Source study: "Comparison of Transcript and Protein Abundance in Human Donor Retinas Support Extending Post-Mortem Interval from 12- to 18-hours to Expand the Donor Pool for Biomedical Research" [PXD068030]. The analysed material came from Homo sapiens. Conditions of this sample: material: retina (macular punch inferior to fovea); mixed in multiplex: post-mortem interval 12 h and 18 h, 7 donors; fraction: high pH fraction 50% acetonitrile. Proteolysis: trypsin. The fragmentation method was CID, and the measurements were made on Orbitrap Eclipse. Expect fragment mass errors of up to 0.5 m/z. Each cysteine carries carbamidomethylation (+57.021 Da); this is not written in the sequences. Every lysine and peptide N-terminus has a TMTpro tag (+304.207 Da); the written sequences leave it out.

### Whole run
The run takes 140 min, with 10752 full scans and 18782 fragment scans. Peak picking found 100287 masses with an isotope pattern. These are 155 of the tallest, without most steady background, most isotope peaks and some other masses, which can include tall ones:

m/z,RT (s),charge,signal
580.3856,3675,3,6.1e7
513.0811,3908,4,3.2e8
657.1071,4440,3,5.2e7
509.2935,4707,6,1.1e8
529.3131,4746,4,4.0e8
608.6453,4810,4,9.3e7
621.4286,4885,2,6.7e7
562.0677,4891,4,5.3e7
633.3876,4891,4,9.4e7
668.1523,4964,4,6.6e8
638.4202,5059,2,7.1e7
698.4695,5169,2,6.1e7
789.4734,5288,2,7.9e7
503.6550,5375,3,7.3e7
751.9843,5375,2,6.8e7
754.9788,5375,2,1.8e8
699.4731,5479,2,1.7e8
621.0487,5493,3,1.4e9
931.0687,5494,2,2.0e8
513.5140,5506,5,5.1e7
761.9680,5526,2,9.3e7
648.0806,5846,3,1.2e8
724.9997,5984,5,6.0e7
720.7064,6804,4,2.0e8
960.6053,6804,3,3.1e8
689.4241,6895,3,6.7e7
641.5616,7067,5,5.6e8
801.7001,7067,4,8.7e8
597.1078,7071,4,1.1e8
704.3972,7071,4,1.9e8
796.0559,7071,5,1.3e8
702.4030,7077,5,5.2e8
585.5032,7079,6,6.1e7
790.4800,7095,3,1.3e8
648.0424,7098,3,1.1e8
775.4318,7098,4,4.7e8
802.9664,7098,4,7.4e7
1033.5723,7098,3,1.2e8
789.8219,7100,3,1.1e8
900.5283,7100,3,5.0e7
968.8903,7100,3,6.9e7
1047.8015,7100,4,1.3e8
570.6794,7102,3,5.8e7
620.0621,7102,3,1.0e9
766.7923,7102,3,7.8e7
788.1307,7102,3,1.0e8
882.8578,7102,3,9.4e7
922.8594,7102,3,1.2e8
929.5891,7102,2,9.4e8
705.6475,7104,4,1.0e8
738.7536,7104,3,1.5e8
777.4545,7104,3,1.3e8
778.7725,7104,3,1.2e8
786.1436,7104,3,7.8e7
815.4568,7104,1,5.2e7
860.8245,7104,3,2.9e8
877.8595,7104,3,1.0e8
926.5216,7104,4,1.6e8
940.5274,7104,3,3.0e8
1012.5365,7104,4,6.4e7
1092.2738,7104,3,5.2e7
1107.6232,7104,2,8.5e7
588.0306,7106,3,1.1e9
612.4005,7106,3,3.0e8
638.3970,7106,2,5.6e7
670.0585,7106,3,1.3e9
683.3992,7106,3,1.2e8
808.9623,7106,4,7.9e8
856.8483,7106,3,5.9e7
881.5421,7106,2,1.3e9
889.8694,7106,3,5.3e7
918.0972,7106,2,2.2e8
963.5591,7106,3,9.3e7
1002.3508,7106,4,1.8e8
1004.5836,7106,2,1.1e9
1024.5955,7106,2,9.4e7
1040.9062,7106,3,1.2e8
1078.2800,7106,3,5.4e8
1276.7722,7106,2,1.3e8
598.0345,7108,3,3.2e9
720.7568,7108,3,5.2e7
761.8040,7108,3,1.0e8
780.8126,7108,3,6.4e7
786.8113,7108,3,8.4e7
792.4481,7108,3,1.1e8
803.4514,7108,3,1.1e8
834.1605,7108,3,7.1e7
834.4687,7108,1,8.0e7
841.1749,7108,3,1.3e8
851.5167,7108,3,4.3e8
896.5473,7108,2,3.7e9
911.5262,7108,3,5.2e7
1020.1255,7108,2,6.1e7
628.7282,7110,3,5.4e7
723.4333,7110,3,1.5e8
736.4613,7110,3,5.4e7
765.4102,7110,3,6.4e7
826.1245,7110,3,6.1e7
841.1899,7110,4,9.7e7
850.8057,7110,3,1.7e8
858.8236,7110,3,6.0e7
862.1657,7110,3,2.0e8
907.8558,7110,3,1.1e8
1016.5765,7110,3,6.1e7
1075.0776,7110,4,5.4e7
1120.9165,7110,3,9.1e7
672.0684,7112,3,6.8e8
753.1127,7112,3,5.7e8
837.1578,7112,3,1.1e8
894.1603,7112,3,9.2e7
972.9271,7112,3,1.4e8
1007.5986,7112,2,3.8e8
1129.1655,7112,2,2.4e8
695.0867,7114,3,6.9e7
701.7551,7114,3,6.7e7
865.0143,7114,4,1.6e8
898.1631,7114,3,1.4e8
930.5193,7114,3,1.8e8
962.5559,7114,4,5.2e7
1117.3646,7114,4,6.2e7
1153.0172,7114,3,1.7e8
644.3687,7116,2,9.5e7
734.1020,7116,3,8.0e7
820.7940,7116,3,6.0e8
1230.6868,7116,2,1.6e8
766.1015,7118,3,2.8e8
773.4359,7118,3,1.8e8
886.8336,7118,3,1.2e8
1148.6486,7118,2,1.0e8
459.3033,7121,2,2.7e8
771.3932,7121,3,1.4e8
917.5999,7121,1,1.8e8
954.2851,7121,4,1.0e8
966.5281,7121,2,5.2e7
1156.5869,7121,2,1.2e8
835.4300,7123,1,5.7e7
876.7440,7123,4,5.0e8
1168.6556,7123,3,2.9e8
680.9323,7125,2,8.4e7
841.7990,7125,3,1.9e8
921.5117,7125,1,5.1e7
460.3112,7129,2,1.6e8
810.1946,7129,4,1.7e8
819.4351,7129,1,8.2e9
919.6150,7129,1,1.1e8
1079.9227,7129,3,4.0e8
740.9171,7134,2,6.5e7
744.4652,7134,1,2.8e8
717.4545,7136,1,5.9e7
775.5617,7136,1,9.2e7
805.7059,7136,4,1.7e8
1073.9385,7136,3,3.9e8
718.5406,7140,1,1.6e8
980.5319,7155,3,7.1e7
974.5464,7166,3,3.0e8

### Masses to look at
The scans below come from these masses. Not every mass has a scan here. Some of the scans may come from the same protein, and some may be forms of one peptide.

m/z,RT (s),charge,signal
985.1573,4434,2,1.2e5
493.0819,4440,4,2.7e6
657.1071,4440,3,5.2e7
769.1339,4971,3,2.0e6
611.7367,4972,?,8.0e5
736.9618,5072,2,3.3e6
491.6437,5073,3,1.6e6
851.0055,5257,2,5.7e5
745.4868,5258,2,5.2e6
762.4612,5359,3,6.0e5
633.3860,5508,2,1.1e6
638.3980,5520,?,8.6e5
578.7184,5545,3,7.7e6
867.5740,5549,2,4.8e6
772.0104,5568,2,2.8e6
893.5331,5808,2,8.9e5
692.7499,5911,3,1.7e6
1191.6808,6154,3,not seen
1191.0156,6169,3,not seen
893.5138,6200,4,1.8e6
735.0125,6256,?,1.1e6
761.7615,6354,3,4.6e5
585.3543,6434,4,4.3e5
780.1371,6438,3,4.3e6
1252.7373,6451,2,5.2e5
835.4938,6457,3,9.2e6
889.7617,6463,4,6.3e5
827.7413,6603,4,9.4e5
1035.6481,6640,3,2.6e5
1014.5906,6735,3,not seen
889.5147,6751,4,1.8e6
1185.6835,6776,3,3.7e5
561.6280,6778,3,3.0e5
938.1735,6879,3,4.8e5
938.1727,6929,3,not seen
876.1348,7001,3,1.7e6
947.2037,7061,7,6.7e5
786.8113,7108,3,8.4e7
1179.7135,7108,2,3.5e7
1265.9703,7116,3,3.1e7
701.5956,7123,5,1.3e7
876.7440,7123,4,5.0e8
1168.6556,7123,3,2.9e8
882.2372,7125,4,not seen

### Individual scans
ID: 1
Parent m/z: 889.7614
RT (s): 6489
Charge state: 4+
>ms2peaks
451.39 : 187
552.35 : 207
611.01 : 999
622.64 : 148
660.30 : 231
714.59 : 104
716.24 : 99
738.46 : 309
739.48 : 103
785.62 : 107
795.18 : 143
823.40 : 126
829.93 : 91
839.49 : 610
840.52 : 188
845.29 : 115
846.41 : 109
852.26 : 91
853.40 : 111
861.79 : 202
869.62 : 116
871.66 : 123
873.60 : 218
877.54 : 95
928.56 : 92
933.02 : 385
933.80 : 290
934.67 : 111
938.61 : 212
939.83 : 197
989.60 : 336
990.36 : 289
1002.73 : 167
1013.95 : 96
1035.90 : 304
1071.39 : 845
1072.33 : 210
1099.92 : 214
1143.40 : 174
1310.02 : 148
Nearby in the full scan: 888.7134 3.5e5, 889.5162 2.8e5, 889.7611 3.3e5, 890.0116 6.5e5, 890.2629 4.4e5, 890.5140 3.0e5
Best hit: GLSLLKPLGTYILYGSSN[+0.9840]MVTGETK
Est. probability: 0.80
Peak assignments:
451.39: y1
552.35: y2
738.46: y4
839.49: y5
938.61: y6
611.01: b6²⁺
716.24: b8²⁺
795.18: b10²⁺
933.02: b12²⁺
989.60: b13²⁺
1071.39: b14²⁺
1099.92: b15²⁺
1143.40: b16²⁺
1310.02: b19²⁺
739.48: y4 iso1
840.52: y5 iso1

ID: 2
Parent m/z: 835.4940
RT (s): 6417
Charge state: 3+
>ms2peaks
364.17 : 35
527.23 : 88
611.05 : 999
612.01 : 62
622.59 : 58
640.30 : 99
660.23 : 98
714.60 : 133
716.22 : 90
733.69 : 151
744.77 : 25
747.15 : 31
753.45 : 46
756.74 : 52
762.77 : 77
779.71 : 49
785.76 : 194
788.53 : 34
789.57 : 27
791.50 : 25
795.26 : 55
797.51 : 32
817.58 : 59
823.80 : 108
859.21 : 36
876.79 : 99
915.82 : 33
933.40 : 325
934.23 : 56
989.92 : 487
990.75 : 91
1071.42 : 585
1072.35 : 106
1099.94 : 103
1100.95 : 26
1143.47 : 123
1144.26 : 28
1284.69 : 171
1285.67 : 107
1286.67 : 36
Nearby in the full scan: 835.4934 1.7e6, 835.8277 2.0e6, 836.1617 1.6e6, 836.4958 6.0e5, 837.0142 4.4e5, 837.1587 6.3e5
Best hit: GLSLLKPLGTYILYGSSN
Est. probability: 0.99
Peak assignments:
364.17: y4
527.23: y5
640.30: y6
753.45: y7
1284.69: y12
859.21: y13²⁺
915.82: y14²⁺
788.53: b5
611.05: b6²⁺
716.22: b8²⁺
744.77: b9²⁺
795.26: b10²⁺
876.79: b11²⁺
933.40: b12²⁺
989.92: b13²⁺
1071.42: b14²⁺
1099.94: b15²⁺
1143.47: b16²⁺
1285.67: y12 iso1

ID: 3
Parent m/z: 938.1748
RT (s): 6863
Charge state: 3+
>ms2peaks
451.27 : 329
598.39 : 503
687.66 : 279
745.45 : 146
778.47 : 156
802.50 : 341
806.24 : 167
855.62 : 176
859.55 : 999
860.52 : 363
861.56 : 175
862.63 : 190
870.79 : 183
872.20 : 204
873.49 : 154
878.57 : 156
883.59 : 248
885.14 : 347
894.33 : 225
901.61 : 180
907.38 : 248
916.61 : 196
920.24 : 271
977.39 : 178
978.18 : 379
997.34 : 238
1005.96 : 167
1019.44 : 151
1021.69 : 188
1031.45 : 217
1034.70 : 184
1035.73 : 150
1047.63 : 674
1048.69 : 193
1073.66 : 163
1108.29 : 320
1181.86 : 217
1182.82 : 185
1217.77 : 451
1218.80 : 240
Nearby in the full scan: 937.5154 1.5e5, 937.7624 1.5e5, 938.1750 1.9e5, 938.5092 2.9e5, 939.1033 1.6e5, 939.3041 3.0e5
Best hit: CLSLGLVGLSFCGADVGGFFK
Est. probability: 0.90
Peak assignments:
451.27: y1
598.39: y2
745.45: y3
802.50: y4
859.55: y5
1073.66: y7
883.59: y14²⁺
778.47: b4
1047.63: b7
1217.77: b9
870.79: b14²⁺
977.39: b16²⁺
1005.96: b17²⁺
1034.70: b18²⁺
1108.29: b19²⁺
1181.86: b20²⁺
860.52: y5 iso1
1048.69: b7 iso1
1218.80: b9 iso1

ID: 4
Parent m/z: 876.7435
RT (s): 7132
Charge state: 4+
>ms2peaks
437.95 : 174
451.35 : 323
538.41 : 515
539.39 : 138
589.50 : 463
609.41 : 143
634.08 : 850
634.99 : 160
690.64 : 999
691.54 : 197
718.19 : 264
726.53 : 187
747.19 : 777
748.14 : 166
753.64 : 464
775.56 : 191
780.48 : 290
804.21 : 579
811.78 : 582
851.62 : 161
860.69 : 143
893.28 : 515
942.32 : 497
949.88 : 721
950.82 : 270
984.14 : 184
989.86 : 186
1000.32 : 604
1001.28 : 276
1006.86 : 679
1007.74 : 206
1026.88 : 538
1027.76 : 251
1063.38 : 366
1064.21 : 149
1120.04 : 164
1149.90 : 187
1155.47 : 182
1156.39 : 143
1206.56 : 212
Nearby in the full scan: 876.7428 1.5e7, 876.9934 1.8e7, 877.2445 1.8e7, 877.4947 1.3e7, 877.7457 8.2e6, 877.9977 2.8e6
Best hit: VGATAAVYSAAILEYLTAEVLELAGNASK
Est. probability: 0.99
Peak assignments:
451.35: y1
538.41: y2
609.41: y3
780.48: y5
851.62: y6
718.19: y11²⁺
753.64: y12²⁺
804.21: y13²⁺
860.69: y14²⁺
942.32: y15²⁺
1006.86: y16²⁺
1063.38: y17²⁺
1120.04: y18²⁺
1155.47: y19²⁺
775.56: b6
437.95: b7²⁺
811.78: b14²⁺
893.28: b15²⁺
949.88: b16²⁺
1000.32: b17²⁺
1149.90: b20²⁺
1026.88: b18-H2O²⁺
1206.56: b21²⁺ or y9
539.39: y2 iso1

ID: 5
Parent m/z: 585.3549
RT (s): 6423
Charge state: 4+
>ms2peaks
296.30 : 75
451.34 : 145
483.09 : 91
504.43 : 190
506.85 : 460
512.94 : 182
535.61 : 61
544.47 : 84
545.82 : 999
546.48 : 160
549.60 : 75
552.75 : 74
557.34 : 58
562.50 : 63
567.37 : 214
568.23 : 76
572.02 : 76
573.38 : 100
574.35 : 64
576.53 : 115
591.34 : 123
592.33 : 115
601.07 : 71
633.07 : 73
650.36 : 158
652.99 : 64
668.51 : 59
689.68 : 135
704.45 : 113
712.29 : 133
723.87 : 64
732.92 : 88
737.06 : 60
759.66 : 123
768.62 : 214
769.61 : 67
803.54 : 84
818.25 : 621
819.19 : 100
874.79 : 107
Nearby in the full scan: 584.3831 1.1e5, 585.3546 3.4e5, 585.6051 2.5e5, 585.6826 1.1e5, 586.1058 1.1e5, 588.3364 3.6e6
Best hit: VLGHVNNILISAVLPTAFR
Est. probability: 0.90
Peak assignments:
591.34: y5
296.30: y5²⁺
704.45: y6
803.54: y7
576.53: b8²⁺
633.07: b9²⁺
689.68: b10²⁺
732.92: b11²⁺
768.62: b12²⁺
818.25: b13²⁺
573.38: y5-H2O
759.66: b12-H2O²⁺
546.48: a3
874.79: b14²⁺ or y8

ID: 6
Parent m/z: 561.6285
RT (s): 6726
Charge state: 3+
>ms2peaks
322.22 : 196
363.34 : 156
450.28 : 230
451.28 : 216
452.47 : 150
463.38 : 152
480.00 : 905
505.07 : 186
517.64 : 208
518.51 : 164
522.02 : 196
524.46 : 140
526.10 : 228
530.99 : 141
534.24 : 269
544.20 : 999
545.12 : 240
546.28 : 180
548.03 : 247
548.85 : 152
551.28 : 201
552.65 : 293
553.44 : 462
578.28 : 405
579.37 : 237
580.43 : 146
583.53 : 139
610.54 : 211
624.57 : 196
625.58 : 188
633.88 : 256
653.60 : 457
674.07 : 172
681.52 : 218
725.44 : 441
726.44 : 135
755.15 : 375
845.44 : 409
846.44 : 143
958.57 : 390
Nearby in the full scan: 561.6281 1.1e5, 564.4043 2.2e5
Best hit: FMFDLFQQFR
Est. probability: 0.99
Peak assignments:
322.22: y2
450.28: y3
578.28: y4
725.44: y5
363.34: y5²⁺
551.28: y8²⁺
845.44: b4
958.57: b5
480.00: b5²⁺
553.44: b6²⁺
681.52: b8²⁺
755.15: b9²⁺
726.44: y5 iso1
846.44: b4 iso1

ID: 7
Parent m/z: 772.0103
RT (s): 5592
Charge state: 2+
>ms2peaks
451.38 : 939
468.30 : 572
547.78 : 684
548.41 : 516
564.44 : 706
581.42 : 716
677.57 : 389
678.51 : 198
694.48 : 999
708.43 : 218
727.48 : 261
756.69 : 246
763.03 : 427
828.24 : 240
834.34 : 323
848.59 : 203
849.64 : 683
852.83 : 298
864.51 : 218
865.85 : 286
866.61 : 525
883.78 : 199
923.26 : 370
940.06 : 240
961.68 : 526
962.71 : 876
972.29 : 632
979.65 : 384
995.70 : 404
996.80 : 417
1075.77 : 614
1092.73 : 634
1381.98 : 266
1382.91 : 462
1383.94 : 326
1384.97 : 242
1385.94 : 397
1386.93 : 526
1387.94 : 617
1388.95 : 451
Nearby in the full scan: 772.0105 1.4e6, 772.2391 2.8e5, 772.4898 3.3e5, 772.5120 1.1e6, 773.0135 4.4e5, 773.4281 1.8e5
Best hit: YILATLLK
Est. probability: 0.99
Peak assignments:
451.38: y1
564.44: y2
677.57: y3
849.64: y5
962.71: y6
1075.77: y7
468.30: b1
581.42: b2
694.48: b3
866.61: b5
979.65: b6
1092.73: b7
848.59: b5-H2O
961.68: b6-H2O
763.03: prec-H2O²⁺
678.51: y3 iso1

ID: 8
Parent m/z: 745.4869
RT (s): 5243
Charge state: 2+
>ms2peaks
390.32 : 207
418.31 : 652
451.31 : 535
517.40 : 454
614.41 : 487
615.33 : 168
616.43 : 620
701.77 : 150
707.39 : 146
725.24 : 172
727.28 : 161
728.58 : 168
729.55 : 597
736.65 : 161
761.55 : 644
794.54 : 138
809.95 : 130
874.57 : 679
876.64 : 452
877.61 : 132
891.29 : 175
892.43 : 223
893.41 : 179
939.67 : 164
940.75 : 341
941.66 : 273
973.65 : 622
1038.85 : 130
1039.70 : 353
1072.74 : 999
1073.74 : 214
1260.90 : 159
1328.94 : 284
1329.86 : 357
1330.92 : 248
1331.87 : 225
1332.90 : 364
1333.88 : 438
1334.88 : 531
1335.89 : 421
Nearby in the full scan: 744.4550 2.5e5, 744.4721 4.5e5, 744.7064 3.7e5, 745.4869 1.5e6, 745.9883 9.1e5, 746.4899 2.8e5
Best hit: IVVLFYK
Est. probability: 0.99
Peak assignments:
451.31: y1
614.41: y2
761.55: y3
874.57: y4
973.65: y5
1072.74: y6
418.31: b1
517.40: b2
616.43: b3
729.55: b4
876.64: b5
1039.70: b6
390.32: a1
736.65: prec-H2O²⁺
615.33: y2 iso1
877.61: b5 iso1
1073.74: y6 iso1

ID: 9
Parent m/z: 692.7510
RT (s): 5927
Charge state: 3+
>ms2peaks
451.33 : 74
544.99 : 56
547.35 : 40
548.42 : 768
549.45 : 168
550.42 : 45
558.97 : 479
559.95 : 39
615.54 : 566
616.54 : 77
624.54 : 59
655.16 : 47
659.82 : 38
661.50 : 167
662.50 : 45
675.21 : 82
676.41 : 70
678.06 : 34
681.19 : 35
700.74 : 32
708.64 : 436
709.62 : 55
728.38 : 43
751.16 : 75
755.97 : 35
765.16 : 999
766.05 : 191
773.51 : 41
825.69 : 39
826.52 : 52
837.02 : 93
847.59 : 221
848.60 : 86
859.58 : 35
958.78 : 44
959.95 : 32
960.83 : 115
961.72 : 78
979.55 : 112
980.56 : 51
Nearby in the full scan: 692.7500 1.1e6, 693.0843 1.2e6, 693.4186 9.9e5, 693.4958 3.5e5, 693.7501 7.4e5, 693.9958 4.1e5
Best hit: MPLYGLHLWLPK
Est. probability: 0.99
Peak assignments:
451.33: y1
548.42: y2
661.50: y3
847.59: y4
960.83: y5
979.55: b6
558.97: b7²⁺
615.54: b8²⁺
708.64: b9²⁺
765.16: b10²⁺
662.50: y3 iso1
848.60: y4 iso1
961.72: y5 iso1
980.56: b6 iso1

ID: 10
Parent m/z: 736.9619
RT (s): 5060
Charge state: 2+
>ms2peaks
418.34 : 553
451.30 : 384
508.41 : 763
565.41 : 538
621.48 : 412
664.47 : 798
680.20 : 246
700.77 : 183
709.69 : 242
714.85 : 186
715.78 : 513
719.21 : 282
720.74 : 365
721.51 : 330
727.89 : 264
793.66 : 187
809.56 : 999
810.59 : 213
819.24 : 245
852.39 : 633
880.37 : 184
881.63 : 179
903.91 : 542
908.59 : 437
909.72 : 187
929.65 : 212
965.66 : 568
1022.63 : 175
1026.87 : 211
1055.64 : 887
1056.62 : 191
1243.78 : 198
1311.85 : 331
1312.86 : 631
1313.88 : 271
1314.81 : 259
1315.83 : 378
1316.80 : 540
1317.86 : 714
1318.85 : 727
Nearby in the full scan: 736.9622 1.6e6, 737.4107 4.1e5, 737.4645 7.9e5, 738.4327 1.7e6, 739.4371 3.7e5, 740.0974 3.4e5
Best hit: LFVGMLGK
Est. probability: 0.99
Peak assignments:
451.30: y1
508.41: y2
621.48: y3
809.56: y5
908.59: y6
1055.64: y7
418.34: b1
565.41: b2
664.47: b3
965.66: b6
1022.63: b7
727.89: prec-H2O²⁺
810.59: y5 iso1
909.72: y6 iso1
1056.62: y7 iso1

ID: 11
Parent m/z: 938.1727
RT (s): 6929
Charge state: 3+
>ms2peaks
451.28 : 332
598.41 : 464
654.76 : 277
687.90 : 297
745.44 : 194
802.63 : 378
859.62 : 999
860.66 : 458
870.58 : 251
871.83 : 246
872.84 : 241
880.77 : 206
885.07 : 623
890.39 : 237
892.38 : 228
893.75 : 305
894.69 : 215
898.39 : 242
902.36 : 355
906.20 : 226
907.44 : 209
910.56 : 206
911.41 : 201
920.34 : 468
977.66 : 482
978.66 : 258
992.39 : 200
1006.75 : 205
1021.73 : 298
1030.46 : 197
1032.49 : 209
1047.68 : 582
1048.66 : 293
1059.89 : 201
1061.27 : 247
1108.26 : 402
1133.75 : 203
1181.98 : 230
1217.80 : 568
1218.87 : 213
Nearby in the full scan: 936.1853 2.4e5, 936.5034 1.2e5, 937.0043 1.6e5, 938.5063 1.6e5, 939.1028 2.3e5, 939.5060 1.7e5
Same precursor as scan 3. The peaks in common include that scan's b16²⁺, b19²⁺, b20²⁺, y1, y2, y3, y4 and y5.
Best hit: CLSLGLVGLSFCGADVGGFFK
Est. probability: 0.90
Peak assignments:
451.28: y1
598.41: y2
745.44: y3
802.63: y4
859.62: y5
1047.68: b7
1217.80: b9
870.58: b14²⁺
977.66: b16²⁺
1108.26: b19²⁺
1181.98: b20²⁺
860.66: y5 iso1
1048.66: b7 iso1
1218.87: b9 iso1

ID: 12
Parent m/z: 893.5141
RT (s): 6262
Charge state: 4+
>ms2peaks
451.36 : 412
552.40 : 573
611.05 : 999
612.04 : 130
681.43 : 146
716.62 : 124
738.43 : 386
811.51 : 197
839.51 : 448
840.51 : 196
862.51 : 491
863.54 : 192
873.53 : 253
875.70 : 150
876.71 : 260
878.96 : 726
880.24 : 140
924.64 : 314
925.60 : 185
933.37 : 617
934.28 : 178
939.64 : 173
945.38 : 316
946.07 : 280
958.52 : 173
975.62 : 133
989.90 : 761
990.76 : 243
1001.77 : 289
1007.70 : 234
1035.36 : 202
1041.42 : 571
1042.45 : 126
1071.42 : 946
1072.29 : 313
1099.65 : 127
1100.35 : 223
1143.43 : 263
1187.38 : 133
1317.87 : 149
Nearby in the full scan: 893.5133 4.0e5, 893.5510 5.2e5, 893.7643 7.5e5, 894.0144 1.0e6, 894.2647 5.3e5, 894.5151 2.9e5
Against scan 2, this peptide measures about 1066.57 Da heavier. Recurring here: scan 2's b6²⁺, b11²⁺, b12²⁺, b13²⁺, b15²⁺ and b16²⁺.
Best hit: GLSLLKPLGTYILYGSSNM[+15.9949]VTGETK
Est. probability: 0.99
Peak assignments:
451.36: y1
552.40: y2
681.43: y3
738.43: y4
839.51: y5
611.05: b6²⁺
1317.87: b7
876.71: b11²⁺
933.37: b12²⁺
989.90: b13²⁺
1099.65: b15²⁺
1143.43: b16²⁺
1071.42: b14²⁺ or y17²⁺
840.51: y5 iso1

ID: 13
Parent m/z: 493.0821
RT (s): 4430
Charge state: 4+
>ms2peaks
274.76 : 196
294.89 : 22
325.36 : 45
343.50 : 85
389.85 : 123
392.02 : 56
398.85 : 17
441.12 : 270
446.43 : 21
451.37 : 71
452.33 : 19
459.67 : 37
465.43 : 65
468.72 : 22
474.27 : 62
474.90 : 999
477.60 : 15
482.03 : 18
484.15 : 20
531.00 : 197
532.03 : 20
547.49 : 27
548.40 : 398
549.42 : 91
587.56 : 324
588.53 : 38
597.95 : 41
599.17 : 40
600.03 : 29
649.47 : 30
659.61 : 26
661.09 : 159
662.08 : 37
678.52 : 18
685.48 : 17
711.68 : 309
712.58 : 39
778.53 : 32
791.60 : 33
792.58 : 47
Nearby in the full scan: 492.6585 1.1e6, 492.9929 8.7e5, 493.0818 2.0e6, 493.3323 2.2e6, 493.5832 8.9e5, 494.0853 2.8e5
Best hit: KPLIIFTPK
Est. probability: 0.99
Peak assignments:
451.37: y1
548.40: y2
274.76: y2²⁺
649.47: y3
531.00: b4²⁺
587.56: b5²⁺
661.09: b6²⁺
711.68: b7²⁺
389.85: y4-H2O²⁺
452.33: y1 iso1
549.42: y2 iso1

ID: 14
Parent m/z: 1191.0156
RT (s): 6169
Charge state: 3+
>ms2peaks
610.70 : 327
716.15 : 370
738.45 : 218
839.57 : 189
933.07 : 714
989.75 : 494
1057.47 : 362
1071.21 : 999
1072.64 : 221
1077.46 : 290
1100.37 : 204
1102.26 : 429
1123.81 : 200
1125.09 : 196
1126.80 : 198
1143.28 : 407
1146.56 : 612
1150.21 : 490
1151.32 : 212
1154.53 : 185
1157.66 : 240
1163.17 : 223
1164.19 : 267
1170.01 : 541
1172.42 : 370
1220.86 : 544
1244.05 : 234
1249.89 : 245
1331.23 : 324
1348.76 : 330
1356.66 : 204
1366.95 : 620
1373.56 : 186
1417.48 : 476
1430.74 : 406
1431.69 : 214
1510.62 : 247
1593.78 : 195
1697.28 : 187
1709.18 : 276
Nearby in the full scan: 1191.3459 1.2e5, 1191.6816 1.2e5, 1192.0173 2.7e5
Same neutral mass as scan 12, in a different charge state, but 2 min earlier. Recurring here: that scan's b12²⁺, b13²⁺, b16²⁺, y4 and y5.
Best hit: GLSLLKPLGTYILYGSSNM[+15.9949]VTGETK
Est. probability: 0.90
Peak assignments:
738.45: y4
839.57: y5
1373.56: y10
1430.74: y11
1593.78: y12
1220.86: b6
933.07: b12²⁺
989.75: b13²⁺
1143.28: b16²⁺
1244.05: b18²⁺
1366.95: b20²⁺
1417.48: b21²⁺
1510.62: b23²⁺
1356.66: y10-NH3
716.15: b8²⁺ or y11²⁺
1071.21: y17²⁺ or b14²⁺
1431.69: y11 iso1

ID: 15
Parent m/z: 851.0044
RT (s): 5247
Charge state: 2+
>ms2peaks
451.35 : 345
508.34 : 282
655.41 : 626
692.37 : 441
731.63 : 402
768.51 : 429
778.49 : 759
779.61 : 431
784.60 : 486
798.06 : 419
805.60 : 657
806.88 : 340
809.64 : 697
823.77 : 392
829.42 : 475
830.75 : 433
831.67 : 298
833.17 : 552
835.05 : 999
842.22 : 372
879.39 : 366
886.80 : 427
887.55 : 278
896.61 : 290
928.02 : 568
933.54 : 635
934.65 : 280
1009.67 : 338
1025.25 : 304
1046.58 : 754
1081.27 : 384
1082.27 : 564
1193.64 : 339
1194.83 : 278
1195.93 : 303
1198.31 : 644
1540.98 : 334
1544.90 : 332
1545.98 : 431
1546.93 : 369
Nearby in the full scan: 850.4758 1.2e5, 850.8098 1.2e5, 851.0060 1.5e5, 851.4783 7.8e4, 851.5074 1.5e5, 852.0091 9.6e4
Best hit: NCILQLFGK
Est. probability: 0.99
Peak assignments:
451.35: y1
508.34: y2
655.41: y3
768.51: y4
896.61: y5
1009.67: y6
692.37: b3
805.60: b4
933.54: b5
1046.58: b6
1193.64: b7
842.22: prec-H2O²⁺
934.65: b5 iso1
1194.83: b7 iso1

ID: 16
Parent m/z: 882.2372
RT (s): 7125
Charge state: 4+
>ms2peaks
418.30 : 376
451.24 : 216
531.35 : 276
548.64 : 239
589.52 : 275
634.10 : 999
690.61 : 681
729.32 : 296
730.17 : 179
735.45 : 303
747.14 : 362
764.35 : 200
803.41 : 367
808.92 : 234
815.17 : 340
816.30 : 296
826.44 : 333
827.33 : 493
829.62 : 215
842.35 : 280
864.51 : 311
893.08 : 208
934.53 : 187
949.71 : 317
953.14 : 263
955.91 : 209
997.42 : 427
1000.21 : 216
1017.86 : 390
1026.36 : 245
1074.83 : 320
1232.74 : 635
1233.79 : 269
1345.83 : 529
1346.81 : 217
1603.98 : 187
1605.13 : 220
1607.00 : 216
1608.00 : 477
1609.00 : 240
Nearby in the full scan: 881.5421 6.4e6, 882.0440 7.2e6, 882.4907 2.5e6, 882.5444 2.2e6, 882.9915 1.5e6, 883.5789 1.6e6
Best hit: VGATAAVYSAAILEYLTAEVLELAGNASK with a sodium ion in place of a proton (+21.982 Da); the site is not settled
Est. probability: 0.40
Also possible: ESPEPDCQKQFQAAVSVIQNLPK (0.10)
More than one sequence is compatible with the scan.
Peak assignments under the best match:
451.24: y1
729.32: y11²⁺
764.35: y12²⁺
815.17: y13²⁺
953.14: y15²⁺
1017.86: y16²⁺
634.10: b11²⁺
690.61: b12²⁺
747.14: b13²⁺
893.08: b15²⁺
949.71: b16²⁺
1000.21: b17²⁺
1603.98: b14-H2O
1605.13: b14-H2O iso1

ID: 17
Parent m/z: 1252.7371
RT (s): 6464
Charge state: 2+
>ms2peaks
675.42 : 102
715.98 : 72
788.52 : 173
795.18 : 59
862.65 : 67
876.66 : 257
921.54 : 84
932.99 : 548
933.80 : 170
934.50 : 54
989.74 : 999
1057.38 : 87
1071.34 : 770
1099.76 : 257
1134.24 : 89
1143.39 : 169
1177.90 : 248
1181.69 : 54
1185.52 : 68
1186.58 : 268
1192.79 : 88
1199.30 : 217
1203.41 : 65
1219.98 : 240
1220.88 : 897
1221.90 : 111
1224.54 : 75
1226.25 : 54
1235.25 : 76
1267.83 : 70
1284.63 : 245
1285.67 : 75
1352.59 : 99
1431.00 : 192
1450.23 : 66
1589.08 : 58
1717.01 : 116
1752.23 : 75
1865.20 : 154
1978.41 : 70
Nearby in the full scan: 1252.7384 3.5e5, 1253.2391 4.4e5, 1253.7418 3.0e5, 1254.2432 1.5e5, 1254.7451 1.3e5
The same neutral mass as scan 2, in a different charge state. Recurring here: scan 2's b10²⁺, b11²⁺, b12²⁺, b13²⁺, b14²⁺, b15²⁺, b16²⁺ and y12.
Best hit: GLSLLKPLGTYILYGSSN
Est. probability: 0.99
Peak assignments:
1284.63: y12
1717.01: y13
675.42: b4
788.52: b5
1220.88: b6
1431.00: b8
1589.08: b10
795.18: b10²⁺
1752.23: b11
876.66: b11²⁺
1865.20: b12
932.99: b12²⁺
1978.41: b13
989.74: b13²⁺
1071.34: b14²⁺
1099.76: b15²⁺
1143.39: b16²⁺
1134.24: b16-H2O²⁺
1177.90: b17-H2O²⁺
1192.79: a6
1221.90: b6 iso1
1285.67: y12 iso1

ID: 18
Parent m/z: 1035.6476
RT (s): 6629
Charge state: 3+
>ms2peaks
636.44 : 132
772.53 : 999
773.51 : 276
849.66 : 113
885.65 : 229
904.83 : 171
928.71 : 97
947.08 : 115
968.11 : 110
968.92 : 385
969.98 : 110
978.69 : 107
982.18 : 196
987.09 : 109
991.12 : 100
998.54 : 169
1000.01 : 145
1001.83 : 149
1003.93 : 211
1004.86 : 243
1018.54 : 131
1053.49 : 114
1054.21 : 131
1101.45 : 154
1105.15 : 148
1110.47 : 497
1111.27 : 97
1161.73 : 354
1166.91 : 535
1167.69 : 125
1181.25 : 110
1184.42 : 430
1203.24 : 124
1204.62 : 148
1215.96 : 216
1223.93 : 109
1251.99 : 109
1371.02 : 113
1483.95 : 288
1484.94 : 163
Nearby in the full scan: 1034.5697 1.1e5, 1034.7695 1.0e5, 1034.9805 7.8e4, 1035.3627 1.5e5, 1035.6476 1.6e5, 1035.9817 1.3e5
Best hit: unidentified

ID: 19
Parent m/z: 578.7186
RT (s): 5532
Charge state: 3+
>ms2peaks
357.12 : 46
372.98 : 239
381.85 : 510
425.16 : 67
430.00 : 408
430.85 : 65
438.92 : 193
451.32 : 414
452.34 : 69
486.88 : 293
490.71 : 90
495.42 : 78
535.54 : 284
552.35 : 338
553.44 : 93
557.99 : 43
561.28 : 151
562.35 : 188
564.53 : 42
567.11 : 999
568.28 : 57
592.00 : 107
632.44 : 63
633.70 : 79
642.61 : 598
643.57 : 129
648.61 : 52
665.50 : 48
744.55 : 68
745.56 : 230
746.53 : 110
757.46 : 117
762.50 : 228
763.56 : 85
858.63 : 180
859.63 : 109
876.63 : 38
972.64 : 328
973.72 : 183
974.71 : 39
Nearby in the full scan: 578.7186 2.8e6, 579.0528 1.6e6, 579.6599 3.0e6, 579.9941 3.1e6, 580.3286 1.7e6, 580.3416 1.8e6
Best hit: LTLILNPLTK
Est. probability: 0.99
Peak assignments:
451.32: y1
552.35: y2
665.50: y3
762.50: y4
381.85: y4²⁺
876.63: y5
438.92: y5²⁺
495.42: y6²⁺
632.44: b3
745.56: b4
858.63: b5
430.00: b5²⁺
972.64: b6
535.54: b7²⁺
592.00: b8²⁺
642.61: b9²⁺
744.55: y4-H2O
452.34: y1 iso1
553.44: y2 iso1
746.53: b4 iso1
763.56: y4 iso1
859.63: b5 iso1
973.72: b6 iso1

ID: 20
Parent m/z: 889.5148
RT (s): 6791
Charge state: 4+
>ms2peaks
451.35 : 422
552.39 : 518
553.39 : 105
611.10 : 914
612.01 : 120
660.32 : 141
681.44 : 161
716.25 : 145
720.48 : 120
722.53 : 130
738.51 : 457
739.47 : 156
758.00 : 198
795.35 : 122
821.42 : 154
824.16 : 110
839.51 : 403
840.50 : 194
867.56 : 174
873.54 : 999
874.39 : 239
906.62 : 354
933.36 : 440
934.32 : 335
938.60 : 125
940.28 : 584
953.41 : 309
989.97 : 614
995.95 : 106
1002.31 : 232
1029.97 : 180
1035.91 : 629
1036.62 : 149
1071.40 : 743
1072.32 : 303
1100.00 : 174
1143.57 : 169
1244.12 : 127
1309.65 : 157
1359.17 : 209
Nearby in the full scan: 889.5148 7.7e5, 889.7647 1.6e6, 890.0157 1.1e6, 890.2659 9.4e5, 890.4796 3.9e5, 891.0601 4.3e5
Relative to scan 14, the neutral mass is about 15.99 Da lighter. The peaks in common include scan 14's b12²⁺, b13²⁺, b16²⁺, b18²⁺, y4 and y5. Moved by the same mass, divided by the ion's charge: that scan's b20²⁺ to 1359.17.
Best hit: GLSLLKPLGTYILYGSSNMVTGETK
Est. probability: 0.99
Peak assignments:
451.35: y1
552.39: y2
681.44: y3
738.51: y4
839.51: y5
938.60: y6
611.10: b6²⁺
716.25: b8²⁺
795.35: b10²⁺
933.36: b12²⁺
989.97: b13²⁺
1071.40: b14²⁺
1100.00: b15²⁺
1143.57: b16²⁺
1244.12: b18²⁺
1309.65: b19²⁺
1359.17: b20²⁺
720.48: y4-H2O
821.42: y5-H2O
553.39: y2 iso1
739.47: y4 iso1
840.50: y5 iso1

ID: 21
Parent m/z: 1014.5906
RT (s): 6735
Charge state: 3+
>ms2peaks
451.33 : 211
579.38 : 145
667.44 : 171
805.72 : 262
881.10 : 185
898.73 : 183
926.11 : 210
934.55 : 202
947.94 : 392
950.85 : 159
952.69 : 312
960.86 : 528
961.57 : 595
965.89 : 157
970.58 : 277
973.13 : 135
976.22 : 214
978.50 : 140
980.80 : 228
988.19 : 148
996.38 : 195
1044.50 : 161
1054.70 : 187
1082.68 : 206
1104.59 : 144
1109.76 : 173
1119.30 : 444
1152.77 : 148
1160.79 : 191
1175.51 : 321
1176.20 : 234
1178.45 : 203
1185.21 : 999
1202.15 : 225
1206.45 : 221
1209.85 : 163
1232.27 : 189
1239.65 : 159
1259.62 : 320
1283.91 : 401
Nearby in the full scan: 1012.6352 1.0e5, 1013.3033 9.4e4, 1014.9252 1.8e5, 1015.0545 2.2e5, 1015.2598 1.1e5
Best hit: QYAPLLAVFSSQGQSELILLQK
Est. probability: 0.90
Peak assignments:
451.33: y1
579.38: y2
667.44: b3
1119.30: b18²⁺
1175.51: b19²⁺
1232.27: b20²⁺
805.72: y4 or b12²⁺
1160.79: y7 or b8

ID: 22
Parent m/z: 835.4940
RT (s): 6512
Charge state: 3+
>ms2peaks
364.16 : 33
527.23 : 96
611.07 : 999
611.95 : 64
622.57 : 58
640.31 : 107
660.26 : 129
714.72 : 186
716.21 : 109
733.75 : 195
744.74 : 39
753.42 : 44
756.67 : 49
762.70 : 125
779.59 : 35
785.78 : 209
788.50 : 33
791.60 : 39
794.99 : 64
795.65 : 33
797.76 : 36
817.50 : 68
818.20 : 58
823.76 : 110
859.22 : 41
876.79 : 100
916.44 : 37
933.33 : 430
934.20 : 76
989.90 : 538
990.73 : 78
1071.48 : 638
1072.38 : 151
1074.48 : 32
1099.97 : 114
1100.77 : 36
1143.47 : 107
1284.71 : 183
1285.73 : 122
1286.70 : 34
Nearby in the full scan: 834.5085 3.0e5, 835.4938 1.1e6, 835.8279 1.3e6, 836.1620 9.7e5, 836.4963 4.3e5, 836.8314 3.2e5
Same precursor as scan 2, but 2 min later. Recurring here: scan 2's b15²⁺, b16²⁺, y4, y5, y6, y7, y12 and y13²⁺.
Best hit: GLSLLKPLGTYILYGSSN
Est. probability: 0.99
Peak assignments:
364.16: y4
527.23: y5
640.31: y6
753.42: y7
916.44: y8
1074.48: y10
1284.71: y12
859.22: y13²⁺
788.50: b5
611.07: b6²⁺
716.21: b8²⁺
744.74: b9²⁺
794.99: b10²⁺
876.79: b11²⁺
933.33: b12²⁺
989.90: b13²⁺
1071.48: b14²⁺
1099.97: b15²⁺
1143.47: b16²⁺
1285.73: y12 iso1

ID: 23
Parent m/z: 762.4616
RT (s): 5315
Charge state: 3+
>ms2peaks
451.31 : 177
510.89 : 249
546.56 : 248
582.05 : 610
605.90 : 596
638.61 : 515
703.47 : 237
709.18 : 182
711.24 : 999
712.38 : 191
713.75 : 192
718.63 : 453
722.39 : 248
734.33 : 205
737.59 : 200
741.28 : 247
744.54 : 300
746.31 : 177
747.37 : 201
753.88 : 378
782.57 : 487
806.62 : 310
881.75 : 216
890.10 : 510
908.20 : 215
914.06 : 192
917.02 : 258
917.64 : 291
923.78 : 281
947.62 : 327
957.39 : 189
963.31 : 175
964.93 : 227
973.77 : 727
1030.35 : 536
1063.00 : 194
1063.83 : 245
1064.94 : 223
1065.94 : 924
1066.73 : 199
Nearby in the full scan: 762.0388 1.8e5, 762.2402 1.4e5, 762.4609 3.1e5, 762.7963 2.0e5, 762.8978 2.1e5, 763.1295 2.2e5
Best hit: KGLIAAICAGPTALLAH
Est. probability: 0.99
Peak assignments:
722.39: y7
746.31: y15²⁺
737.59: b1
510.89: b4²⁺
546.56: b5²⁺
582.05: b6²⁺
638.61: b7²⁺
718.63: b8²⁺
753.88: b9²⁺
782.57: b10²⁺
881.75: b12²⁺
917.02: b13²⁺
973.77: b14²⁺
1030.35: b15²⁺
1065.94: b16²⁺
908.20: b13-H2O²⁺

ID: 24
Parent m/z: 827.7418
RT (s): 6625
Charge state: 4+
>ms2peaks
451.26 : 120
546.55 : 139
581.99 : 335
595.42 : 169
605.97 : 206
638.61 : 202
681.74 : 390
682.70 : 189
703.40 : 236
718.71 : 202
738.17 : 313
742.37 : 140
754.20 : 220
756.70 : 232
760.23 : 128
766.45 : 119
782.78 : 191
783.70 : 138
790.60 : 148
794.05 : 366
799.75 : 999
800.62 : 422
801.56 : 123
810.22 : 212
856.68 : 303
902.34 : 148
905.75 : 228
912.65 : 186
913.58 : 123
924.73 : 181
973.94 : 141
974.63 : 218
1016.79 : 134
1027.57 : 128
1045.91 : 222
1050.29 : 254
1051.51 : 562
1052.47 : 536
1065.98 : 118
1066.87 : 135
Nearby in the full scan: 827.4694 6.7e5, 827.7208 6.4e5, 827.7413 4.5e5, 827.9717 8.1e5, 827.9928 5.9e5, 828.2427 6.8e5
Against scan 23, the neutral mass is about 1022.58 Da heavier. Recurring here: that scan's b5²⁺, b6²⁺, b7²⁺, b8²⁺, b9²⁺, b10²⁺, b14²⁺ and b16²⁺.
Best hit: KGLIAAICAGPTALLAHEIGFGSK
Est. probability: 0.99
Peak assignments:
451.26: y1
595.42: y3
742.37: y4
912.65: y6
546.55: b5²⁺
581.99: b6²⁺
638.61: b7²⁺
718.71: b8²⁺
754.20: b9²⁺
782.78: b10²⁺
973.94: b14²⁺
1065.98: b16²⁺
756.70: b17³⁺
799.75: y5 or b18³⁺
913.58: y6 iso1

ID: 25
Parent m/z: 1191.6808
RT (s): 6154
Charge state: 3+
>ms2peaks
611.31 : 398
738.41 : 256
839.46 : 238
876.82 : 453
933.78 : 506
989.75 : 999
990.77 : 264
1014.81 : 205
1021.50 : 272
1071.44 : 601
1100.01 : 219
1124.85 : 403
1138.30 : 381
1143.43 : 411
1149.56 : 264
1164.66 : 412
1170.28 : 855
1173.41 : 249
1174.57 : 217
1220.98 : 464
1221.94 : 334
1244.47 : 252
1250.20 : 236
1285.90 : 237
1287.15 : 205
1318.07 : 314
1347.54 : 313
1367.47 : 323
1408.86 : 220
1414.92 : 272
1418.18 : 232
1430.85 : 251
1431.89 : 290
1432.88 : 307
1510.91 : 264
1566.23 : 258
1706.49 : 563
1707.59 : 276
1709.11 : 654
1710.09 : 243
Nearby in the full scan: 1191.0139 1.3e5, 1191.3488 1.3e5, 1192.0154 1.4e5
Best hit: GLSLLKPLGTYILYGSSN[+0.9840]M[+15.9949]VTGETK via the M+1 peak
Est. probability: 0.80
Peak assignments:
738.41: y4
839.46: y5
1431.89: y11
1220.98: b6
611.31: b6²⁺
876.82: b11²⁺
989.75: b13²⁺
1100.01: b15²⁺
1143.43: b16²⁺
1244.47: b18²⁺
1367.47: b20²⁺
1418.18: b21²⁺
1510.91: b23²⁺
1414.92: y11-NH3
1408.86: b21-H2O²⁺
1318.07: b7 or b19²⁺
1221.94: b6 iso1
1432.88: y11 iso1

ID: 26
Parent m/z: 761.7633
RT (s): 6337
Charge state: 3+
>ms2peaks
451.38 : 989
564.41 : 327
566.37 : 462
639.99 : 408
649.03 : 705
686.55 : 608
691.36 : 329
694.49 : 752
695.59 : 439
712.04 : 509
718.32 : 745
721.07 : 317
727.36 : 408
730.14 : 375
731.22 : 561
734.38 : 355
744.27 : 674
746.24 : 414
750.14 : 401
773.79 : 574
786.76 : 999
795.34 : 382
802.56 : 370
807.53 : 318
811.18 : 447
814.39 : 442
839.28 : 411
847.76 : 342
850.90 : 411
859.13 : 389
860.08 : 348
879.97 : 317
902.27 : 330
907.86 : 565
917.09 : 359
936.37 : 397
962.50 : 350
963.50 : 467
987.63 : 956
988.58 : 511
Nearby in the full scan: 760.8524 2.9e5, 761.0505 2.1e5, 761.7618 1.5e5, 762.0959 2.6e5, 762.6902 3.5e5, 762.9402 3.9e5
Best hit: FLFAGFPGTFSLQDK
Est. probability: 0.99
Peak assignments:
451.38: y1
566.37: y2
694.49: y3
807.53: y4
649.03: y9²⁺
987.63: b6
988.58: b6 iso1

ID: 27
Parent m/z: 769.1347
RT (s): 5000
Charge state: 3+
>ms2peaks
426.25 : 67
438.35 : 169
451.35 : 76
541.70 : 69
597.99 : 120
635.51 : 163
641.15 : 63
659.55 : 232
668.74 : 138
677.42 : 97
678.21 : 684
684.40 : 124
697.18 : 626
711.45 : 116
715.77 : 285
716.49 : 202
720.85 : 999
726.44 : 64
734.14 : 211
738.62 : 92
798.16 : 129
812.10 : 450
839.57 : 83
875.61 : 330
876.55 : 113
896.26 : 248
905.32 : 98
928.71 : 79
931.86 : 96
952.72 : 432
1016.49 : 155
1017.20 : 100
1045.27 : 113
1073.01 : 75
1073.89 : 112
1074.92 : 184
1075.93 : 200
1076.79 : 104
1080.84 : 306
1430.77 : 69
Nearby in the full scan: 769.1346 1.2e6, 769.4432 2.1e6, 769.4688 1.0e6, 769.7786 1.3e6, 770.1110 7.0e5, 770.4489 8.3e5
Best hit: SKPVVSFIAGLTAPPGR
Est. probability: 0.55
Peak assignments:
426.25: y4
711.45: y7
839.57: y9
952.72: y10
677.42: b7²⁺
734.14: b8²⁺
798.16: b10²⁺
905.32: b12²⁺
896.26: b12-H2O²⁺
931.86: b13-H2O²⁺

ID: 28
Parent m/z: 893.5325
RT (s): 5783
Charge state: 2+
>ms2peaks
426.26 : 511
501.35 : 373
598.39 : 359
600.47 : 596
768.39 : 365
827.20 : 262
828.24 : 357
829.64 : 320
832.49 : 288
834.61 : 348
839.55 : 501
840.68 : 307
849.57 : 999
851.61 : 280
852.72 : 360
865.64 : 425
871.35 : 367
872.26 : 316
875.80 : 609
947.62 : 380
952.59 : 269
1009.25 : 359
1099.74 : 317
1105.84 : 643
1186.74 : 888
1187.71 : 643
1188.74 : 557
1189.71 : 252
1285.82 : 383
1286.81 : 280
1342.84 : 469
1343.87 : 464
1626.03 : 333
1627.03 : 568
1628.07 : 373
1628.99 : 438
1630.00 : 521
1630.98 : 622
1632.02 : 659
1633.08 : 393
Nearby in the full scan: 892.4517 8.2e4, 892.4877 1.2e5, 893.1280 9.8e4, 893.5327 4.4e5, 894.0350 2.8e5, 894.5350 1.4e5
Best hit: PVVSFIAGLTAPPGR
Est. probability: 0.99
Peak assignments:
426.26: y4
598.39: y6
768.39: y8
839.55: y9
952.59: y10
1099.74: y11
1186.74: y12
1285.82: y13
501.35: b2
600.47: b3
834.61: b5
947.62: b6
1342.84: b11-H2O
840.68: y9 iso1
1187.71: y12 iso1
1286.81: y13 iso1
1343.87: b11-H2O iso1

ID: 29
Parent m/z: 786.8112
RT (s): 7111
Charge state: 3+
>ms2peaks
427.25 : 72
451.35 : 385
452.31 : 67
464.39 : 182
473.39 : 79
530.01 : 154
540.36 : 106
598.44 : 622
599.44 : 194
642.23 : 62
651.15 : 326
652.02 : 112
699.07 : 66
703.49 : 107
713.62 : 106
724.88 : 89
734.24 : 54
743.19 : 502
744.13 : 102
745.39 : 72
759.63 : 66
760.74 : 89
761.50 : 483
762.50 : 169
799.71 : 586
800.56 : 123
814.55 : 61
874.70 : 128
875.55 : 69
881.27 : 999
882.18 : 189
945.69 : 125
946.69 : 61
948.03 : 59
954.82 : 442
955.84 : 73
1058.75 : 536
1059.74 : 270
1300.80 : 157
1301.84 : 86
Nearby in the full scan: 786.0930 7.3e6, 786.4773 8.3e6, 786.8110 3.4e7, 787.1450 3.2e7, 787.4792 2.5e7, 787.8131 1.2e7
Best hit: LDVLSLIPTDLLYFK
Est. probability: 0.99
Peak assignments:
451.35: y1
598.44: y2
761.50: y3
874.70: y4
1300.80: y8
651.15: y8²⁺
745.39: b4
945.69: b6
473.39: b6²⁺
1058.75: b7
530.01: b7²⁺
743.19: b11²⁺
799.71: b12²⁺
881.27: b13²⁺
954.82: b14²⁺
814.55: b5-H2O
734.24: b11-H2O²⁺
452.31: y1 iso1
599.44: y2 iso1
762.50: y3 iso1
875.55: y4 iso1
946.69: b6 iso1
1059.74: b7 iso1
1301.84: y8 iso1

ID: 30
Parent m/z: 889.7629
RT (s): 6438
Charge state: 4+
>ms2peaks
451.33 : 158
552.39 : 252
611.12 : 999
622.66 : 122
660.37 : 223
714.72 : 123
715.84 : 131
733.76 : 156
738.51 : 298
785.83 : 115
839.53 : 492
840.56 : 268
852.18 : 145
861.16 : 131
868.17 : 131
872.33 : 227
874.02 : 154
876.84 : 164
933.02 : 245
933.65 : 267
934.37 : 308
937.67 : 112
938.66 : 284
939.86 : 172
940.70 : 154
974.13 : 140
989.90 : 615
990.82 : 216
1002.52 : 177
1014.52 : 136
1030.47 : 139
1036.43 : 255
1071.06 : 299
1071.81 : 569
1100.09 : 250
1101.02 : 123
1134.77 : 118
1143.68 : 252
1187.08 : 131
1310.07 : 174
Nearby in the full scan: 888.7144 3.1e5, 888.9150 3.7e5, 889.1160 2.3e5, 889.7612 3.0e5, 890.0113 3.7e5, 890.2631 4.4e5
Best hit: GLSLLKPLGTYILYGSSNMVTGETK via the M+1 peak
Est. probability: 0.20
Also possible: GLSLLKPLGTYILYGSSN[+0.9840]MVTGETK (0.15)
Deamidation and a 13C precursor both add about 1 Da.
Peak assignments under the best match:
451.33: y1
552.39: y2
738.51: y4
839.53: y5
938.66: y6
611.12: b6²⁺
876.84: b11²⁺
933.02: b12²⁺
989.90: b13²⁺
1071.06: b14²⁺
1100.09: b15²⁺
1143.68: b16²⁺
1187.08: b17²⁺
840.56: y5 iso1

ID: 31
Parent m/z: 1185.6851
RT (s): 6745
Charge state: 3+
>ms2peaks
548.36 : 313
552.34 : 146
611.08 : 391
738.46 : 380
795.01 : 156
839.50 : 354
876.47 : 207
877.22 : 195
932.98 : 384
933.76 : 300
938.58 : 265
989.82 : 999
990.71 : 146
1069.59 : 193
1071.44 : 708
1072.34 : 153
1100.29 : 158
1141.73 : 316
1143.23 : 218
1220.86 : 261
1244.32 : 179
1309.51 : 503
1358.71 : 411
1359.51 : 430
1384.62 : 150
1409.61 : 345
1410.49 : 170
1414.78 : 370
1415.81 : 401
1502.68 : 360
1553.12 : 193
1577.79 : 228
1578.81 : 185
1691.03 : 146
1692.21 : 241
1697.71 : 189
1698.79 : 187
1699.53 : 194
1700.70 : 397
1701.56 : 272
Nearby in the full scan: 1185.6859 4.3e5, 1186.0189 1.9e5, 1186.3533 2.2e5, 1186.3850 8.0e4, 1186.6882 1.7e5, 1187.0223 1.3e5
Same neutral mass as scan 20, at another charge. The peaks in common include that scan's b14²⁺, b16²⁺, b19²⁺, b20²⁺, y2, y4, y5 and y6.
Best hit: GLSLLKPLGTYILYGSSNMVTGETK
Est. probability: 0.99
Peak assignments:
552.34: y2
738.46: y4
839.50: y5
938.58: y6
1069.59: y7
1414.78: y11
1577.79: y12
1691.03: y13
1384.62: y20²⁺
1220.86: b6
611.08: b6²⁺
795.01: b10²⁺
876.47: b11²⁺
932.98: b12²⁺
989.82: b13²⁺
1071.44: b14²⁺
1143.23: b16²⁺
1309.51: b19²⁺
1358.71: b20²⁺
1409.61: b21²⁺
1502.68: b23²⁺
1553.12: b24²⁺
1415.81: y11 iso1
1578.81: y12 iso1

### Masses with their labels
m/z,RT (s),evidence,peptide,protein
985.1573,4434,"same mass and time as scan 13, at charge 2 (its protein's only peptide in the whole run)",KPLIIFTPK,OGDH (or a close relative) (rests on one peptide)
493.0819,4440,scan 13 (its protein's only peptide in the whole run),KPLIIFTPK,OGDH (or a close relative) (rests on one peptide)
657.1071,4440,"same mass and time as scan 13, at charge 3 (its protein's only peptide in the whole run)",KPLIIFTPK,OGDH (or a close relative) (rests on one peptide)
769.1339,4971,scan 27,SKPVVSFIAGLTAPPGR (uncertain),"SUCLG1, if the peptide is right"
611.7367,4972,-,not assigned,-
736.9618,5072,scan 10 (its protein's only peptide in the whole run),LFVGMLGK,CELF3 (or a close relative) (rests on one peptide)
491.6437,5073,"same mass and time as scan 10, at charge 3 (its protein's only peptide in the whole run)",LFVGMLGK,CELF3 (or a close relative) (rests on one peptide)
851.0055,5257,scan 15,NCILQLFGK,OPN1MW2 (or a close relative)
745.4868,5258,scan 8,IVVLFYK,BZW2 (or a close relative)
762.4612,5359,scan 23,KGLIAAICAGPTALLAH,PARK7
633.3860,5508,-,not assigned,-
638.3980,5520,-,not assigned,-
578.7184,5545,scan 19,LTLILNPLTK,MT-ND4
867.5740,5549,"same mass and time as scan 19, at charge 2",LTLILNPLTK,MT-ND4
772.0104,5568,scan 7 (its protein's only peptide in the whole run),YILATLLK,DARS2 (rests on one peptide)
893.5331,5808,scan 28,PVVSFIAGLTAPPGR,SUCLG1
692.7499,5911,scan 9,MPLYGLHLWLPK,MT-ND4
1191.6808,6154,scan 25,GLSLLKPLGTYILYGSSN[+0.9840]M[+15.9949]VTGETK via the M+1 peak (uncertain),"VAT1L, if the peptide is right"
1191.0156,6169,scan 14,GLSLLKPLGTYILYGSSNM[+15.9949]VTGETK,VAT1L
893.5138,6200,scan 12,GLSLLKPLGTYILYGSSNM[+15.9949]VTGETK,VAT1L
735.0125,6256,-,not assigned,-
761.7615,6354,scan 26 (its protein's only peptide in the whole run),FLFAGFPGTFSLQDK,VPS13D (rests on one peptide)
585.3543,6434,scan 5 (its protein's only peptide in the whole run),VLGHVNNILISAVLPTAFR,GDAP1 (rests on one peptide)
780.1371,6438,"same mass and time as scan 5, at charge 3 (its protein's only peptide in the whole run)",VLGHVNNILISAVLPTAFR,GDAP1 (rests on one peptide)
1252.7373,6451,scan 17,GLSLLKPLGTYILYGSSN,VAT1L
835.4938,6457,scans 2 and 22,GLSLLKPLGTYILYGSSN,VAT1L
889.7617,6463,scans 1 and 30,GLSLLKPLGTYILYGSSN[+0.9840]MVTGETK (uncertain),"VAT1L, if the peptide is right"
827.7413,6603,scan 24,KGLIAAICAGPTALLAHEIGFGSK,PARK7
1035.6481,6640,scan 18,not assigned,-
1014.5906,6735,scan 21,QYAPLLAVFSSQGQSELILLQK,BZW2
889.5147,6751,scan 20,GLSLLKPLGTYILYGSSNMVTGETK,VAT1L
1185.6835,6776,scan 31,GLSLLKPLGTYILYGSSNMVTGETK,VAT1L
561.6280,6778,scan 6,FMFDLFQQFR,SERPINB3 (or a close relative)
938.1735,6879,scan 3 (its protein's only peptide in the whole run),CLSLGLVGLSFCGADVGGFFK,GANAB (rests on one peptide)
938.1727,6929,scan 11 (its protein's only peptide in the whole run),CLSLGLVGLSFCGADVGGFFK,GANAB (rests on one peptide)
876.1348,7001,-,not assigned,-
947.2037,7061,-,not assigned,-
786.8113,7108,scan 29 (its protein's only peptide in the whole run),LDVLSLIPTDLLYFK,CNGA1 (rests on one peptide)
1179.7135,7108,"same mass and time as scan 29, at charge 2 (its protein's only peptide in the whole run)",LDVLSLIPTDLLYFK,CNGA1 (rests on one peptide)
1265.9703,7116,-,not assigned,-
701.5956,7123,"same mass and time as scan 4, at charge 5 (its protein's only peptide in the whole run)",VGATAAVYSAAILEYLTAEVLELAGNASK,H2AZ1 (or a close relative) (rests on one peptide)
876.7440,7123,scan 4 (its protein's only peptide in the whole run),VGATAAVYSAAILEYLTAEVLELAGNASK,H2AZ1 (or a close relative) (rests on one peptide)
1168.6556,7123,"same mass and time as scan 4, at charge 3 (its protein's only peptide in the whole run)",VGATAAVYSAAILEYLTAEVLELAGNASK,H2AZ1 (or a close relative) (rests on one peptide)
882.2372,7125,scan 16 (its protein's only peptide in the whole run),"VGATAAVYSAAILEYLTAEVLELAGNASK, carrying a sodium ion in place of a proton (+21.982 Da) at an undetermined site (only a guess)","H2AZ1 (or a close relative), if the peptide is right (rests on one peptide)"

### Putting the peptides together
- Scans 2, 12, 14, 17, 20, 22 and 31: 2 peptides of Synaptic vesicle membrane protein VAT-1 homolog-like (VAT1L, Q9HCJ6). These scans cover residues 262-286 of its 419 residues. Scans 1, 25 and 30 may belong here too.
- Scans 8 and 21: 2 peptides of eIF5-mimic protein 1 (BZW2, Q9Y6E2). These scans cover residues 324-345 and 363-369 of its 419 residues. 1 of the peptides could also come from a close relative.
- Scans 9 and 19: 2 peptides of NADH-ubiquinone oxidoreductase chain 4 (MT-ND4, P03905). These scans cover residues 207-218 and 246-255 of its 459 residues.
- Scans 23 and 24: 2 peptides of Parkinson disease protein 7 (PARK7, Q99497). These scans cover residues 99-122 of its 189 residues.